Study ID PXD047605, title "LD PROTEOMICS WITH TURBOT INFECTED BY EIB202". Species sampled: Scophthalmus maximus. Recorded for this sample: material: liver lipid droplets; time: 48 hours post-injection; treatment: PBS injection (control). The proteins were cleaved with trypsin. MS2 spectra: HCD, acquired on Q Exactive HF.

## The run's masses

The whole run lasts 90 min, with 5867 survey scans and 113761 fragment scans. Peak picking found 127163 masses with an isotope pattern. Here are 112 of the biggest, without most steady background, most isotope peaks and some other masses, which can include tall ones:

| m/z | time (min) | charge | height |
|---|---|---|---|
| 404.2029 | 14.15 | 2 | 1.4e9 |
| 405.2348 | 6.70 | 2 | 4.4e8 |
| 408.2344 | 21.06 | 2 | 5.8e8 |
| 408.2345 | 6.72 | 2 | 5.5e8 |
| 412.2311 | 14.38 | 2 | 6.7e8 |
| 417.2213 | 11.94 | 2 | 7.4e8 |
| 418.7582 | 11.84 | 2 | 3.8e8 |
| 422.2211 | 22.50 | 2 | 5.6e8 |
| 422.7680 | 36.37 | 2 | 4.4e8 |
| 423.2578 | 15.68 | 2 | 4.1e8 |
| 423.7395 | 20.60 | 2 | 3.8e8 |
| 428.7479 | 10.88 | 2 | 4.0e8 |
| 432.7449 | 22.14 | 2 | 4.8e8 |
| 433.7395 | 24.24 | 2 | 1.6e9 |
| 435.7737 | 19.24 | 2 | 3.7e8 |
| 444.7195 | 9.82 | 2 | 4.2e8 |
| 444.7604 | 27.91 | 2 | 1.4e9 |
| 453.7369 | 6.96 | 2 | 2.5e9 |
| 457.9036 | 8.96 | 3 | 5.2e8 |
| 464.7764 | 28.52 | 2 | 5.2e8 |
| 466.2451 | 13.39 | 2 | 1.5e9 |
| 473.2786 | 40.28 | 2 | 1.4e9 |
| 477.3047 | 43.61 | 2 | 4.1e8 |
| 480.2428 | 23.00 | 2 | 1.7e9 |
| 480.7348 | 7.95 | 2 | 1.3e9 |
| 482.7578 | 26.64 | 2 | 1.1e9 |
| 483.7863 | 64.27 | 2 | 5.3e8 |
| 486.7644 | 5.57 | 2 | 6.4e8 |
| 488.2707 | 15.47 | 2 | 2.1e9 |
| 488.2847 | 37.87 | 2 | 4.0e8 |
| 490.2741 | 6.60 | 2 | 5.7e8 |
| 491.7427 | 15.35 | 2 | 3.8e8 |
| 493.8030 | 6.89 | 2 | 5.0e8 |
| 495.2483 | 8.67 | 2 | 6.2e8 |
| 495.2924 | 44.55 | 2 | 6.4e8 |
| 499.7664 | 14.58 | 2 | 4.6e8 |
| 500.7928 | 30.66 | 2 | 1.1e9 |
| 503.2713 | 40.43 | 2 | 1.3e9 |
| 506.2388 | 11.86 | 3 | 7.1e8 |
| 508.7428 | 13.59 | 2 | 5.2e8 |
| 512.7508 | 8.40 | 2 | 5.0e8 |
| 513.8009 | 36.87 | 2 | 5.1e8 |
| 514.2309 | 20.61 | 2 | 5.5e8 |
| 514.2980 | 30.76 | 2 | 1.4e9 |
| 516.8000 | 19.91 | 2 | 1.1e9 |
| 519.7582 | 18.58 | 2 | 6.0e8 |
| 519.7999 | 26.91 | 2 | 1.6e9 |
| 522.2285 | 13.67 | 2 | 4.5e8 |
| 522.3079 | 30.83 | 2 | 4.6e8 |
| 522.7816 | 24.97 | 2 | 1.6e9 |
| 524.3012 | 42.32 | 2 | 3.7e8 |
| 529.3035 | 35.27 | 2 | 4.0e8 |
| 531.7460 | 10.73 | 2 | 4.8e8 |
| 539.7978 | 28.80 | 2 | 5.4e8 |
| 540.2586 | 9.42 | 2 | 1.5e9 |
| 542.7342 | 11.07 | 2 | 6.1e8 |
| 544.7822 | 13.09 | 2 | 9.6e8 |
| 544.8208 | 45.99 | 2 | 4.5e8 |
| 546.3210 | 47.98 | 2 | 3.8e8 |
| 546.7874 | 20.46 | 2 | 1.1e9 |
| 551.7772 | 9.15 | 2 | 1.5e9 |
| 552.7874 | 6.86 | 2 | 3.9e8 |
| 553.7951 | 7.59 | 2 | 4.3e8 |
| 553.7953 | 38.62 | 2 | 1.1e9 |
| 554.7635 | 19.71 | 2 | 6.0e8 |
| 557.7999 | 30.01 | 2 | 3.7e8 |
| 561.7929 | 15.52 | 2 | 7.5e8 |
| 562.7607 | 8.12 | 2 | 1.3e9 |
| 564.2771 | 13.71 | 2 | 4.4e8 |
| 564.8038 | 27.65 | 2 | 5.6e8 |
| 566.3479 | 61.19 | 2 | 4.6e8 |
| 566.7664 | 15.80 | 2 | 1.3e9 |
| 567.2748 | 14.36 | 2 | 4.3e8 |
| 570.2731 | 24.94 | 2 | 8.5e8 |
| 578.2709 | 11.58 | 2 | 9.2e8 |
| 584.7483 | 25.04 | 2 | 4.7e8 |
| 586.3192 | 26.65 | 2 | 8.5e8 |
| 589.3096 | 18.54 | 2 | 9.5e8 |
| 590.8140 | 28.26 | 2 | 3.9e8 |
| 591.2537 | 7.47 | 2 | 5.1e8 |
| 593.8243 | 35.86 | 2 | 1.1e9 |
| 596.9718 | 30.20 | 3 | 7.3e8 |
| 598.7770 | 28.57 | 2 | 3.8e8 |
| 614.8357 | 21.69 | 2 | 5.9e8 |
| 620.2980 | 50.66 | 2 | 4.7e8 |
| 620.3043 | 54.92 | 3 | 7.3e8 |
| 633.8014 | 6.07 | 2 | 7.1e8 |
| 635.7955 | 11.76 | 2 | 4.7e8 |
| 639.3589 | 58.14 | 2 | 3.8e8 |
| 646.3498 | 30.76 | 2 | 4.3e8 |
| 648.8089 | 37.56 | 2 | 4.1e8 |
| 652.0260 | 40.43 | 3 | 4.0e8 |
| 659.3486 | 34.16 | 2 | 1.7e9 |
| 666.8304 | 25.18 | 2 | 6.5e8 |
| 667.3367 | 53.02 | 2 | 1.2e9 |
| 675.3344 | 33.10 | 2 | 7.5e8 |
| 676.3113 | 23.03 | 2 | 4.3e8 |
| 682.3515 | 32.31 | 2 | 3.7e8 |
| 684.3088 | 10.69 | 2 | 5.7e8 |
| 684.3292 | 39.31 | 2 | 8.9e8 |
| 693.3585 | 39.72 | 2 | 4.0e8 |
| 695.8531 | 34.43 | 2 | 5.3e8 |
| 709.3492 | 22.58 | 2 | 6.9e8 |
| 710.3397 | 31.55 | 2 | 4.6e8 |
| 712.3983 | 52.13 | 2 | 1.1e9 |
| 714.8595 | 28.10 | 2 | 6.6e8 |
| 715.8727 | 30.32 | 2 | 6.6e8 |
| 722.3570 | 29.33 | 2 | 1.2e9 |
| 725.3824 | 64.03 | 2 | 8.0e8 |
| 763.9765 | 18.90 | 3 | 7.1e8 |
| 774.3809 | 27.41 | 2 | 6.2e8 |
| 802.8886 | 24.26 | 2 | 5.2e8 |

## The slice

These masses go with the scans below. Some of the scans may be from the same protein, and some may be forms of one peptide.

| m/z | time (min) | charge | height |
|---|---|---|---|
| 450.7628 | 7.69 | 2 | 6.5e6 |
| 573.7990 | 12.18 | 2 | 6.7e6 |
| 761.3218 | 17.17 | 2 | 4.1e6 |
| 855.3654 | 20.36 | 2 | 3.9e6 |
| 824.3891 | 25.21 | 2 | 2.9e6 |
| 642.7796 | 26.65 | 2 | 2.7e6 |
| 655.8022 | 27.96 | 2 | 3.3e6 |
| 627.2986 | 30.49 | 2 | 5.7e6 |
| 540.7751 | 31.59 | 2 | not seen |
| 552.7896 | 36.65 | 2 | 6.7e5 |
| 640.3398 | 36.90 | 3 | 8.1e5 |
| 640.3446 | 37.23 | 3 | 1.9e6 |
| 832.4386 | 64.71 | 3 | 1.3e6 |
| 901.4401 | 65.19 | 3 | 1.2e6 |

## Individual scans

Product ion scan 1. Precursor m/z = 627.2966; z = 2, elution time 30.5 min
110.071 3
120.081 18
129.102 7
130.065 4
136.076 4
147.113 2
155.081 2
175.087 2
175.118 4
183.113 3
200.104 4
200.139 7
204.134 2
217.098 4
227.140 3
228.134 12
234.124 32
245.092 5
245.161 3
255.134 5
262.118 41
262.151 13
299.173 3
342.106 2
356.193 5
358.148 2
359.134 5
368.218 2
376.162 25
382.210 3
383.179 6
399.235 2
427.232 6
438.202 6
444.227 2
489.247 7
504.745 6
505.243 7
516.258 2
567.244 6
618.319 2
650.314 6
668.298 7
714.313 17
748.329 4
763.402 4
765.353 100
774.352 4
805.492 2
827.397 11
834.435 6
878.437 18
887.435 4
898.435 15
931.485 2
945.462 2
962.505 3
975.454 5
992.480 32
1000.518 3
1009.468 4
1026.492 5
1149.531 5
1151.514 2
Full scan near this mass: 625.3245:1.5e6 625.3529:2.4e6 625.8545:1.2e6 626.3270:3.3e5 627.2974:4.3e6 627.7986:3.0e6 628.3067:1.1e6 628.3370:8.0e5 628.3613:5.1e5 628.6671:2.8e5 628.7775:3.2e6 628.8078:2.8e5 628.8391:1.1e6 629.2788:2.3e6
Labelled peaks:
- y6, 765.353
- b2, 262.118
- y8, 992.480
- a2, 234.124
- b3, 376.162
- y7, 878.437
- imm(F), 120.081
- y2, 262.151
- internal NL, 228.134
- y5, 668.298
- b4, 489.247
- y4, 505.243
- internal NL-CO, 200.139
- y6 2+, 383.179
- y8-NH3, 975.454
- b2-NH3, 245.092
- b3-NH3, 359.134
- imm(Y), 136.076
- y1, 175.118
- y6-NH3, 748.329
- b3-H2O, 358.148
Best hit: NFNLPYQDSR
Match confidence: 0.99

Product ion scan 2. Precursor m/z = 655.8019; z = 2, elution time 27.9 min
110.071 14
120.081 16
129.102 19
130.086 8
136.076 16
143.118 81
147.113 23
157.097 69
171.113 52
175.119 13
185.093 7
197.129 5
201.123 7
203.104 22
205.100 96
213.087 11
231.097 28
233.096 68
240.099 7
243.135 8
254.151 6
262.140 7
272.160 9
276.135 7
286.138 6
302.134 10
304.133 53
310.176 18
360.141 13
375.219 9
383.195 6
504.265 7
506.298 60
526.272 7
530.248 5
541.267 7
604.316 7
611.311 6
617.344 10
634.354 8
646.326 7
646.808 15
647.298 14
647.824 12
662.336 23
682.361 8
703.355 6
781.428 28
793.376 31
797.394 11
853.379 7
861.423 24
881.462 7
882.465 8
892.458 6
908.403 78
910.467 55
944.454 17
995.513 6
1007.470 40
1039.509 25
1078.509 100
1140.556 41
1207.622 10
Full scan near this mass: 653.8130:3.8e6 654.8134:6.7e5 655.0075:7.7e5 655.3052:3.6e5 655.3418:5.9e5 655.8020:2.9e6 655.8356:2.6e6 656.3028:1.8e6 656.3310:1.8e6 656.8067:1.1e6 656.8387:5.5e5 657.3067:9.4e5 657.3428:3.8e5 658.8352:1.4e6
Labelled peaks:
- y10, 1078.509
- a2, 205.100
- internal AV-CO, 143.118
- y8, 908.403
- b2, 233.096
- b3, 304.133
- internal AV, 171.113
- y9, 1007.470
- y7, 793.376
- internal TE, 231.097
- y6, 662.336
- y1, 147.113
- internal TE-CO, 203.104
- y1-H2O, 129.102
- internal TE-H2O, 213.087
- y1-NH3, 130.086
- internal EI, 243.135
- y2, 262.140
- y4, 504.265
- a3, 276.135
- internal AVD, 286.138
Best hit: TMAVDMGTEIDK
Match confidence: 0.99

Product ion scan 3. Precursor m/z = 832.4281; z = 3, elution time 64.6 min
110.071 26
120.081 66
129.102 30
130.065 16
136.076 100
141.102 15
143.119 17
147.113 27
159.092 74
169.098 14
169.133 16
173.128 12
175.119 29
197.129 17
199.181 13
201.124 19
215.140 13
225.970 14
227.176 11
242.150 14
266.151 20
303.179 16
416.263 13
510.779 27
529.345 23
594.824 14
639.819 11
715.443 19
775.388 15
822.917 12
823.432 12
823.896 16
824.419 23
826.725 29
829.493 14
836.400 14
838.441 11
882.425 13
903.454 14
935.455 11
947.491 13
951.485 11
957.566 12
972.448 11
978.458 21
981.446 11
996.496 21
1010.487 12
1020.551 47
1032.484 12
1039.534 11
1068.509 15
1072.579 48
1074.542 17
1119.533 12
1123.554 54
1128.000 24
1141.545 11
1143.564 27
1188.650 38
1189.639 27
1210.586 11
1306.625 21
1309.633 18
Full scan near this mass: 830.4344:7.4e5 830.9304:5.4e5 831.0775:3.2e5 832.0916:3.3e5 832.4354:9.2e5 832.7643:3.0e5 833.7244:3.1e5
Labelled peaks: -
Best hit: unknown
A peptide near this m/z would explain some peaks: ILNAHMDSLQWIDQNSVLLQR/3 at m/z 832.10, with y1 175.119, b2 227.176, y2 303.179, y3 416.263, y4 529.345, y6 715.443, y7 829.493, y9 1072.579, b10 1123.554, b11 1309.633

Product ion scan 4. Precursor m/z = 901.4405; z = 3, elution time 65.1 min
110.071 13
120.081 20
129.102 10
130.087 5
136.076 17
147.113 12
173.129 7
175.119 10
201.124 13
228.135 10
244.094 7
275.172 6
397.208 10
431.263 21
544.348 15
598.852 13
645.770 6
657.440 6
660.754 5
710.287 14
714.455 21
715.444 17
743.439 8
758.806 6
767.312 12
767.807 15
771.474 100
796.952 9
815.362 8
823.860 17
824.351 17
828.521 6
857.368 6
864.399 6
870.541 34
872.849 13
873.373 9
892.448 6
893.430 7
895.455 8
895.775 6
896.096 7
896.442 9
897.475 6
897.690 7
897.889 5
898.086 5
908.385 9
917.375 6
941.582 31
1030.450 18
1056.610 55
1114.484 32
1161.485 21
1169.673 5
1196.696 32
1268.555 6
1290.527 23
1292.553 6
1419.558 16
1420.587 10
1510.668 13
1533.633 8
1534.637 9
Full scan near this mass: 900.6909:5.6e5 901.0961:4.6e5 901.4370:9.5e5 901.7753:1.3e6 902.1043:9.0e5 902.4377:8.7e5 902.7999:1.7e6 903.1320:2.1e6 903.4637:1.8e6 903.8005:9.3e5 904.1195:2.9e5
Labelled peaks:
- y8, 771.474
- y11, 1056.610
- y9, 870.541
- y10, 941.582
- b11, 1290.527
- b10, 1161.485
- y4, 431.263
- y7, 714.455
- b9, 1030.450
- b14 2+, 823.860
- b12, 1419.558
- y5, 544.348
- b12 2+, 710.287
- b15-NH3 2+, 872.849
- b2, 201.124
- y1, 147.113
- b13 2+, 767.312
- y1-H2O, 129.102
- internal NL, 228.135
- b13 isotope, 1534.637
- b16-NH3 2+, 908.385
- b13, 1533.633
- a2, 173.129
- internal EN, 244.094
- b13-NH3 2+, 758.806
- b11 2+, 645.770
- precursor-NH3 3+, 895.775
- y17-H2O 2+, 892.448
- y6, 657.440
- y1-NH3, 130.087
Best hit: VTNDAREDEMEENLDAVGGIIGNLK
Match confidence: 0.99

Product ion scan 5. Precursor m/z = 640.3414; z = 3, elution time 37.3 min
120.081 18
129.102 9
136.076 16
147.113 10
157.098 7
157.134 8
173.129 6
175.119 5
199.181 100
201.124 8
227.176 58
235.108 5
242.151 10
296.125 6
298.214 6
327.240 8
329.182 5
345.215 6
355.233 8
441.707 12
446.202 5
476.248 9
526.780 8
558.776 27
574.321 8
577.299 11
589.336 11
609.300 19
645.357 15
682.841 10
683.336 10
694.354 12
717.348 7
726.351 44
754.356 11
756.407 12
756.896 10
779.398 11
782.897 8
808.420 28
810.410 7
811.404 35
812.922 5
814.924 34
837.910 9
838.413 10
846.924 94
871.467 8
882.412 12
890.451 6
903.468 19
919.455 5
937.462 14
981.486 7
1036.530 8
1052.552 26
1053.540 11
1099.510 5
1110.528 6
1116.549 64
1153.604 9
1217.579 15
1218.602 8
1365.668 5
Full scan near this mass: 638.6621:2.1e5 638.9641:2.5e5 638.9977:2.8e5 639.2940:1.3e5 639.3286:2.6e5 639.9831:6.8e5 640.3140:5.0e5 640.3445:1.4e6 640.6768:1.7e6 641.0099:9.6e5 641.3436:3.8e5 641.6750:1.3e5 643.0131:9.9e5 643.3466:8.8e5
Labelled peaks:
- a2, 199.181
- y15 2+, 846.924
- y9, 1116.549
- b2, 227.176
- y12 2+, 726.351
- y14 2+, 811.404
- y15-CH4SO 2+, 814.924
- y9 2+, 558.776
- y9-CH4SO, 1052.552
- y10 2+, 609.300
- y16 2+, 903.468
- imm(F), 120.081
- y10, 1217.579
- y12-CH4SO 2+, 694.354
- b14-NH3 2+, 779.398
- y10-CH4SO 2+, 577.299
- y15-NH3 2+, 838.413
- y11 2+, 682.841
- internal LAG, 242.151
- y1, 147.113
- y1-H2O, 129.102
- y15-H2O 2+, 837.910
- y10-CH4SO, 1153.604
- y16-CH4SO 2+, 871.467
- internal LS, 201.124
- b4, 355.233
- y9-CH4SO 2+, 526.780
- a4, 327.240
- y13 2+, 782.897
- y12-H2O 2+, 717.348
- y7, 890.451
- y3, 345.215
- b3, 298.214
- internal LS-CO, 173.129
- internal SF, 235.108
- y9-NH3, 1099.510
- internal AGLS, 329.182
Best hit: ILAGLSFTPEM(+15.99)QNRPTK
Match confidence: 0.99

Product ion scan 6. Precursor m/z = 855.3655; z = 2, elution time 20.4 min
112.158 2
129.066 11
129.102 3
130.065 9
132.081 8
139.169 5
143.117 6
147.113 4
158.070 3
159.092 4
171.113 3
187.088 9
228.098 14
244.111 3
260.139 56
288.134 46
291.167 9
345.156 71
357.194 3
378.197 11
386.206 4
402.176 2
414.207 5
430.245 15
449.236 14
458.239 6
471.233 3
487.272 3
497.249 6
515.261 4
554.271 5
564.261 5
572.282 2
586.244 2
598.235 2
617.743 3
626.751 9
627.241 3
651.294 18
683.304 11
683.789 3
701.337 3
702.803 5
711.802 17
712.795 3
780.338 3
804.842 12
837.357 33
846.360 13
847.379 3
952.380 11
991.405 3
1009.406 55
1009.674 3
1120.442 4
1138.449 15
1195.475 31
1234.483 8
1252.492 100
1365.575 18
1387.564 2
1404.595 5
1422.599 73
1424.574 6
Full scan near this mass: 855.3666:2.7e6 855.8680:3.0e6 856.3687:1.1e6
Labelled peaks:
- y14, 1252.492
- y16, 1422.599
- b3, 345.156
- a2, 260.139
- y11, 1009.406
- b2, 288.134
- y9, 837.357
- y13, 1195.475
- y15, 1365.575
- y7, 651.294
- y16 2+, 711.802
- y12, 1138.449
- a4, 430.245
- y5, 449.236
- precursor-H2O 2+, 846.360
- y17 2+, 804.842
- y4, 378.197
- y10, 952.380
- y3, 291.167
- y14 2+, 626.751
- y14-H2O, 1234.483
- b4, 458.239
- internal GL-CO, 143.117
- b5-H2O, 497.249
- y16-H2O, 1404.595
- b6-H2O, 554.271
- y16-H2O 2+, 702.803
- y6, 564.261
- imm(W), 159.092
- y1, 147.113
- y12-H2O, 1120.442
- b5, 515.261
- internal GL, 171.113
- y8, 780.338
- y1-H2O, 129.102
- internal WGL, 357.194
- y14-H2O 2+, 617.743
- y11-H2O, 991.405
- y13 2+, 598.235
- b6, 572.282
Best hit: TWGLGGEGDGESDASGSK
Match confidence: 0.99

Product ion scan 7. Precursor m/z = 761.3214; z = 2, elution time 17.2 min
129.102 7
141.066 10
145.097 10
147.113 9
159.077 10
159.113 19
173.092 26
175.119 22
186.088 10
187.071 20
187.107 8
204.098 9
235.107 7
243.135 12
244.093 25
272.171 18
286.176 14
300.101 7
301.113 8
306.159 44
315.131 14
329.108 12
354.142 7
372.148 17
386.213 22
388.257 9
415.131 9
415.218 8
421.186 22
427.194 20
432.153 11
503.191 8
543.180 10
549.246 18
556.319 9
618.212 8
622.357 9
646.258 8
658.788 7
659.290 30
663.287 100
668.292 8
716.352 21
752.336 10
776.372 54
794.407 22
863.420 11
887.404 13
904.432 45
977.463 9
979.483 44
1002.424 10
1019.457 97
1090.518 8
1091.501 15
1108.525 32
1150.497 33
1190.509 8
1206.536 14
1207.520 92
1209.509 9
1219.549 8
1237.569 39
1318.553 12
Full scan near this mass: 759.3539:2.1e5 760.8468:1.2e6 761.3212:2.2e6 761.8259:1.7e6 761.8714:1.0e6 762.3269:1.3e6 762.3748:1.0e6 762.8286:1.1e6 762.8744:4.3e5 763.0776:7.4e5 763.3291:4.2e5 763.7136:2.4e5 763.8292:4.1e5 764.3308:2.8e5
Labelled peaks:
- y5, 663.287
- y8, 1019.457
- y10, 1207.520
- y6, 776.372
- y7, 904.432
- y2, 306.159
- y9, 1150.497
- y11-H2O 2+, 659.290
- internal DQ, 244.093
- y1, 175.119
- y3, 421.186
- b2, 187.071
- y4, 549.246
- b4, 372.148
- b3, 315.131
- y7-NH3, 887.404
- y11-NH3, 1318.553
- internal DQGM, 432.153
- a2, 159.077
- internal QG, 186.088
- y8-NH3, 1002.424
- b5, 503.191
- y11 2+, 668.292
- y5-NH3, 646.258
- internal DQG, 301.113
- b4-H2O, 354.142
Best hit: ADQGMDQINQDMR
Match confidence: 0.99
Apparently also in the isolation window: TAIEEGQGDYALQK/2 at m/z 761.87, with y1 147.113, b2 173.092, b3 286.176, y3 388.257, b4 415.218, y5 622.357, y7 794.407, y9 979.483, y10 1108.525, y11 1237.569

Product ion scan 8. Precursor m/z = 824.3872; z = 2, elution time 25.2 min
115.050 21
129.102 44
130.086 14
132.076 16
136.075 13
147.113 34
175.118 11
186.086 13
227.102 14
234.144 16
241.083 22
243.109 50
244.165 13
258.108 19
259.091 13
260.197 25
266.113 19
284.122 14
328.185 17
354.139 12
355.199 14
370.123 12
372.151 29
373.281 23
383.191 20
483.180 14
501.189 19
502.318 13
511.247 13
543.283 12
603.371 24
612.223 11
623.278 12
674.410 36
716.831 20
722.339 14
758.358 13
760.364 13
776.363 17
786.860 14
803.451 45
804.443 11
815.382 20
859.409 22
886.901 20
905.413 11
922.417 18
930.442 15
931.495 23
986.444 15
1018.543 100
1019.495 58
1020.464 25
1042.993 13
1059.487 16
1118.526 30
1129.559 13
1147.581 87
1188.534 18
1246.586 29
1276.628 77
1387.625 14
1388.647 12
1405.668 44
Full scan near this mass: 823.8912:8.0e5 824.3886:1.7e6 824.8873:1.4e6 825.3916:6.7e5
Labelled peaks:
- y9, 1018.543
- y10, 1147.581
- y11, 1276.628
- b3, 243.109
- y7, 803.451
- y12, 1405.668
- y1-H2O, 129.102
- y6, 674.410
- y1, 147.113
- b4, 372.151
- y2, 260.197
- y5, 603.371
- y3, 373.281
- internal EE-H2O, 241.083
- b2, 115.050
- precursor-H2O 2+, 815.382
- internal QE, 258.108
- b5, 501.189
- b5-H2O, 483.180
- y1-NH3, 130.086
- y13-H2O 2+, 758.358
- y4, 502.318
- internal GQ, 186.086
- internal EE, 259.091
- y12-NH3, 1388.647
- b4-H2O, 354.139
- b6-H2O, 612.223
Best hit: GGQEEESQEATELLK
Match confidence: 0.99
Apparently also in the isolation window: VDLMEEAHVC(+57.02)SAASK/2 at m/z 823.88, with y2 234.144, b3 328.185, y6 623.278, y8 859.409, y9 930.442, y10 1059.487, y11 1188.534

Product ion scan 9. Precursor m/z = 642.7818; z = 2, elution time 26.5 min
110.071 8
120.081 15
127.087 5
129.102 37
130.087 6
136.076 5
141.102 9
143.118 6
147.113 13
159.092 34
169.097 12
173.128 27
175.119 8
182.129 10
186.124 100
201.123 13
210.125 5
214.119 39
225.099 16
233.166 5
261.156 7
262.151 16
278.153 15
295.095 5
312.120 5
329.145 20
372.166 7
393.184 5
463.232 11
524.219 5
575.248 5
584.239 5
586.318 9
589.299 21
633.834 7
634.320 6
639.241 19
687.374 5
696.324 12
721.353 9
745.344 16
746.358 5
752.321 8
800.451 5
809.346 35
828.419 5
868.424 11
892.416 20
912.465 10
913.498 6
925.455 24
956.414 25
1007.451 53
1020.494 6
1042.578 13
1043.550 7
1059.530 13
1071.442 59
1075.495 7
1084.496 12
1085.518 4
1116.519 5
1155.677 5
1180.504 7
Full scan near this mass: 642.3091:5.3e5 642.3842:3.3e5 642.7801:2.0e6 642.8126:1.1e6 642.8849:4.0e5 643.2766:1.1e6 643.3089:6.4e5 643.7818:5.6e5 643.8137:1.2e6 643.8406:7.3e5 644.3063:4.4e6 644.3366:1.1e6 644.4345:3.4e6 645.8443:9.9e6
Labelled peaks:
- a2, 186.124
- y9, 1071.442
- b2, 214.119
- y7, 809.346
- y8, 956.414
- b3, 329.145
- y8-CH4SO, 892.416
- y5, 639.241
- y7-CH4SO, 745.344
- y2, 262.151
- imm(F), 120.081
- y1, 175.119
- y6, 752.321
- b3-NH3, 312.120
Best hit: NVDFGIDM(+15.99)DSR
Match confidence: 0.99

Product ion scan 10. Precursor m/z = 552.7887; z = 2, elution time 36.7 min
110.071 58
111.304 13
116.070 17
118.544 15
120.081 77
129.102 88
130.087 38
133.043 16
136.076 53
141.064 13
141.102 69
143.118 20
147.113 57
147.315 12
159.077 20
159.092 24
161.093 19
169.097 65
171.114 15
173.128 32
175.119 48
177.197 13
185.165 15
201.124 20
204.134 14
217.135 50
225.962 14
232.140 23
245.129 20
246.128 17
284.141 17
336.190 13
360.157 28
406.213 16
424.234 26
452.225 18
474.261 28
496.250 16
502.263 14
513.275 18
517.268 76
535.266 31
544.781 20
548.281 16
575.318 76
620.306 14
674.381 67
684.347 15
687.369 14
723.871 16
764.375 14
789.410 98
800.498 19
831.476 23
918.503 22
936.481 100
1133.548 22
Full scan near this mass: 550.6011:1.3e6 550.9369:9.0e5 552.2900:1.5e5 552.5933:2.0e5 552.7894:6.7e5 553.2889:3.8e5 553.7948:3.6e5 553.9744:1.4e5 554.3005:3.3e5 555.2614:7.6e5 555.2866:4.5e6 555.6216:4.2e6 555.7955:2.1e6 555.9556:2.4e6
Labelled peaks: -
Best hit: no confident match

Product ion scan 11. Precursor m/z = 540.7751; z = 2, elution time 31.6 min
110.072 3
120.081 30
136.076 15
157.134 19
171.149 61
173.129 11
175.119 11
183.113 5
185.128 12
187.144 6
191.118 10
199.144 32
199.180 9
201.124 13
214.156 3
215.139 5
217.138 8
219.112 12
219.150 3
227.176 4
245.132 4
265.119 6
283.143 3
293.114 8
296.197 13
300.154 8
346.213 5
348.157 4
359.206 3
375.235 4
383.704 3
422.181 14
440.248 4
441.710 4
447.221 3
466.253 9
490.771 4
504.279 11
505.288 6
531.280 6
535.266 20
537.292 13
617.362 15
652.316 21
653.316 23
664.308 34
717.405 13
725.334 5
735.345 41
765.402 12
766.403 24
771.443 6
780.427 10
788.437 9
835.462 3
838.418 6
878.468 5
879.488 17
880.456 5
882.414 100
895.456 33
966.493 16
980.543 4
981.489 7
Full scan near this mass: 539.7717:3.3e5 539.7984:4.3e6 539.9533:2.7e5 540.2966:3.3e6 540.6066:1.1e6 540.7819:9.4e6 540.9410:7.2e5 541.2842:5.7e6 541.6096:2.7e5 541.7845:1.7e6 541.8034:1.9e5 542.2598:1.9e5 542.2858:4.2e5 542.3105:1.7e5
Labelled peaks:
- y7, 882.414
- a2, 171.149
- y6, 735.345
- y5, 664.308
- b2, 199.144
- imm(F), 120.081
- y4, 535.266
- y3, 422.181
- internal LS, 201.124
- internal FA, 219.112
- internal LS-CO, 173.129
- y1, 175.119
- internal FA-CO, 191.118
- y8, 981.489
- b3, 346.213
- internal LS-H2O, 183.113
- y7 2+, 441.710
- internal FAE, 348.157
- internal VFAE, 447.221
Best hit: VVFAELSC(+57.02)R
Match confidence: 0.90
Apparently also in the isolation window: LANYLETVR/2 at m/z 539.80, with b2 185.128, y3 375.235, y4 504.279, y5 617.362, y6 780.427

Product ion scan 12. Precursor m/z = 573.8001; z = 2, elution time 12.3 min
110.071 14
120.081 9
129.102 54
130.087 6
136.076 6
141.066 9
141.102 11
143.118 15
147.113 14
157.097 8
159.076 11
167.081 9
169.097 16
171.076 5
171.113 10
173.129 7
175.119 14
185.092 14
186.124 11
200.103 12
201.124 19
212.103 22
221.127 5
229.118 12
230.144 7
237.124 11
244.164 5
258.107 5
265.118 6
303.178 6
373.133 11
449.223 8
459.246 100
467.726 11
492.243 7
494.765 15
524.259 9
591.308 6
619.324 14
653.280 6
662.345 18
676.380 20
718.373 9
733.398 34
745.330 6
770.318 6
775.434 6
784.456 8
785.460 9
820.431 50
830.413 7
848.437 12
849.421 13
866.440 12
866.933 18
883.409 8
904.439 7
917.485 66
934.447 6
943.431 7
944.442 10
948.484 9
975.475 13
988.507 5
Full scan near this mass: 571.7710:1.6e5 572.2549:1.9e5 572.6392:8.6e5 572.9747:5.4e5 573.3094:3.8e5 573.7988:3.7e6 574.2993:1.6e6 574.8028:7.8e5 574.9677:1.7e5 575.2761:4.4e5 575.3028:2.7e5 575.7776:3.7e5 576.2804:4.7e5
Labelled peaks:
- y8 2+, 459.246
- y8, 917.485
- y7, 820.431
- y6, 733.398
- b3-H2O, 212.103
- y5, 676.380
- y9 2+, 494.765
- y1, 175.119
- b2, 159.076
- b2-H2O, 141.066
- y2, 303.178
- imm(Y), 136.076
Best hit: ASAPSGPYIQR
Match confidence: 0.99

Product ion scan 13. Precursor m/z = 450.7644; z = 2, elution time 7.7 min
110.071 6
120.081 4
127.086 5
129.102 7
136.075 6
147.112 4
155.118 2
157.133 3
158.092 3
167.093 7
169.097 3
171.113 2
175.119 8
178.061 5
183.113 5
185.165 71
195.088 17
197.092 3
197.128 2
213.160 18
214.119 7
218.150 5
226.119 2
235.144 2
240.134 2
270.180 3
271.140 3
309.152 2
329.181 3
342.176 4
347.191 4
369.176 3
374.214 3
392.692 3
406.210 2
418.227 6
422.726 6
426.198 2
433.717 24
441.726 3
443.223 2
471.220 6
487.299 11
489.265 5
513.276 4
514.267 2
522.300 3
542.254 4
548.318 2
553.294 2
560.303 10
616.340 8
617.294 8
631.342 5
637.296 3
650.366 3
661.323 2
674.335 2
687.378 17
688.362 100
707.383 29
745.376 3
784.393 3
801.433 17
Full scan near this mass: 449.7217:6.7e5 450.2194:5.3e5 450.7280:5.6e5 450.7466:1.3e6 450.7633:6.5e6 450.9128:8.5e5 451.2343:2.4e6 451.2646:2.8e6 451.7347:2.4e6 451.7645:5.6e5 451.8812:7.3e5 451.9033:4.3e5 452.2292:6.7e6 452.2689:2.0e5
Labelled peaks:
- y8, 688.362
- a2, 185.165
- b2, 213.160
- y9, 801.433
- y6, 560.303
- y1-H2O, 129.102
- y4, 418.227
- y5, 489.265
- y7, 631.342
- y2, 218.150
- y3, 347.191
- y1, 147.112
- b3, 270.180
- internal GAAA, 271.140
- y3-H2O, 329.181
- internal IG, 171.113
Best hit: VIGAAAAEAK
Match confidence: 0.90
Apparently also in the isolation window: VNAELQAR/2 at m/z 450.75, with y1 175.119, b2 214.119, y3 374.214, y4 487.299, y5 616.340, y6 687.378

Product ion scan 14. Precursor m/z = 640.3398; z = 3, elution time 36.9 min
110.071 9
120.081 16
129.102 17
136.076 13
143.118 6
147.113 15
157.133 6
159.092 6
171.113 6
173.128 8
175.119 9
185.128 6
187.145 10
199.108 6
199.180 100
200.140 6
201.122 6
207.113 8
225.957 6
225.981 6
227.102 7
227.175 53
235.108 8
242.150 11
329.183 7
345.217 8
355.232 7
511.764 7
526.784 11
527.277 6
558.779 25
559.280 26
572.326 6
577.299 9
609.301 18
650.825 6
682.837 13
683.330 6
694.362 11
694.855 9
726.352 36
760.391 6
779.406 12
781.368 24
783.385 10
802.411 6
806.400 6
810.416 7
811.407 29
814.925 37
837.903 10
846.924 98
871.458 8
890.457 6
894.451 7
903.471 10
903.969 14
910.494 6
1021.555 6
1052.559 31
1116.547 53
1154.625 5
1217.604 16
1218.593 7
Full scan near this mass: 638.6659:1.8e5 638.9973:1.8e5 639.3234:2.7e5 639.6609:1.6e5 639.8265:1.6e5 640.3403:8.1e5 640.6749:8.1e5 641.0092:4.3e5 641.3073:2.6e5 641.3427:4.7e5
Same precursor as scan 5 and at about the same time. Shared peaks include scan 5's y9 2+, y10, y10 2+, y11 2+, y12 2+, y14 2+, y15 2+ and y16 2+.
Labelled peaks:
- a2, 199.180
- y15 2+, 846.924
- y9, 1116.547
- b2, 227.175
- y15-CH4SO 2+, 814.925
- y12 2+, 726.352
- y14 2+, 811.407
- y9 2+ isotope, 559.280
- y9 2+, 558.779
- y10 2+, 609.301
- y1-H2O, 129.102
- y10, 1217.604
- imm(F), 120.081
- y1, 147.113
- y16 2+ isotope, 903.969
- y11 2+, 682.837
- y14-CH4SO 2+, 779.406
- internal LAG, 242.150
- y16 2+, 903.471
- y10-CH4SO 2+, 577.299
- internal SF-CO, 207.113
- y3, 345.217
- internal LS-CO, 173.128
- internal SF, 235.108
- y16-H2O 2+, 894.451
- internal PE, 227.102
- b4, 355.232
- internal AGLS, 329.183
- internal TP, 199.108
- internal GL, 171.113
- internal LS, 201.122
- internal LA-CO, 157.133
- y14-H2O 2+, 802.411
- internal GL-CO, 143.118
- internal LA, 185.128
- y7, 890.457
Best hit: ILAGLSFTPEM(+15.99)QNRPTK
Match confidence: 0.99

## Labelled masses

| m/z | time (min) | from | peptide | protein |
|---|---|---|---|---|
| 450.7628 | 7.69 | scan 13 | VIGAAAAEAK | ATP-binding cassette sub-family F member 1 (A0A6A4TJH7) |
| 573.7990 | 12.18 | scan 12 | ASAPSGPYIQR | Synaptosomal-associated protein (A0A8D3B232) |
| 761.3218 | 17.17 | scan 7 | ADQGMDQINQDMR | Synaptosomal-associated protein (A0A8D3B232) |
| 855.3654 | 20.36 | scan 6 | TWGLGGEGDGESDASGSK | Synaptosomal-associated protein (A0A8D3B232) |
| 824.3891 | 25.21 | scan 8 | GGQEEESQEATELLK | ATP-binding cassette sub-family F member 1 (A0A6A4TJH7) |
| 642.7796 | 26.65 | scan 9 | NVDFGIDM(+15.99)DSR | ATP-binding cassette sub-family F member 1 (A0A6A4TJH7) |
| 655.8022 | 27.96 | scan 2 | TMAVDMGTEIDK | Synaptosomal-associated protein (A0A8D3B232) |
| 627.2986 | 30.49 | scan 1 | NFNLPYQDSR | ATP-binding cassette sub-family F member 1 (A0A6A4TJH7) |
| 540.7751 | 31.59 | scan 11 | VVFAELSC(+57.02)R | ATP-binding cassette sub-family F member 1 (A0A6A4TJH7) |
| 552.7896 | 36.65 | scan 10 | unassigned | - |
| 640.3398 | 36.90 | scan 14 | ILAGLSFTPEM(+15.99)QNRPTK | ATP-binding cassette sub-family F member 1 (A0A6A4TJH7) |
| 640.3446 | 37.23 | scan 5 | ILAGLSFTPEM(+15.99)QNRPTK | ATP-binding cassette sub-family F member 1 (A0A6A4TJH7) |
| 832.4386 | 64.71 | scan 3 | unassigned | - |
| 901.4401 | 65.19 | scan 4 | VTNDAREDEMEENLDAVGGIIGNLK | Synaptosomal-associated protein (A0A8D3B232) |

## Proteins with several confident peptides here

- Scans 1, 5, 8, 9, 11, 13 and 14: 6 peptides of ATP-binding cassette sub-family F member 1 (F2P81_001339, A0A6A4TJH7). These scans cover residues 217-226, 230-246, 386-400, 440-450, 511-520 and 548-556 of its 1616 residues.
- Scans 2, 4, 6, 7 and 12: 5 peptides of Synaptosomal-associated protein (LOC118285783, A0A8D3B232). These scans cover residues 75-87, 122-139 and 158-205 of its 236 residues.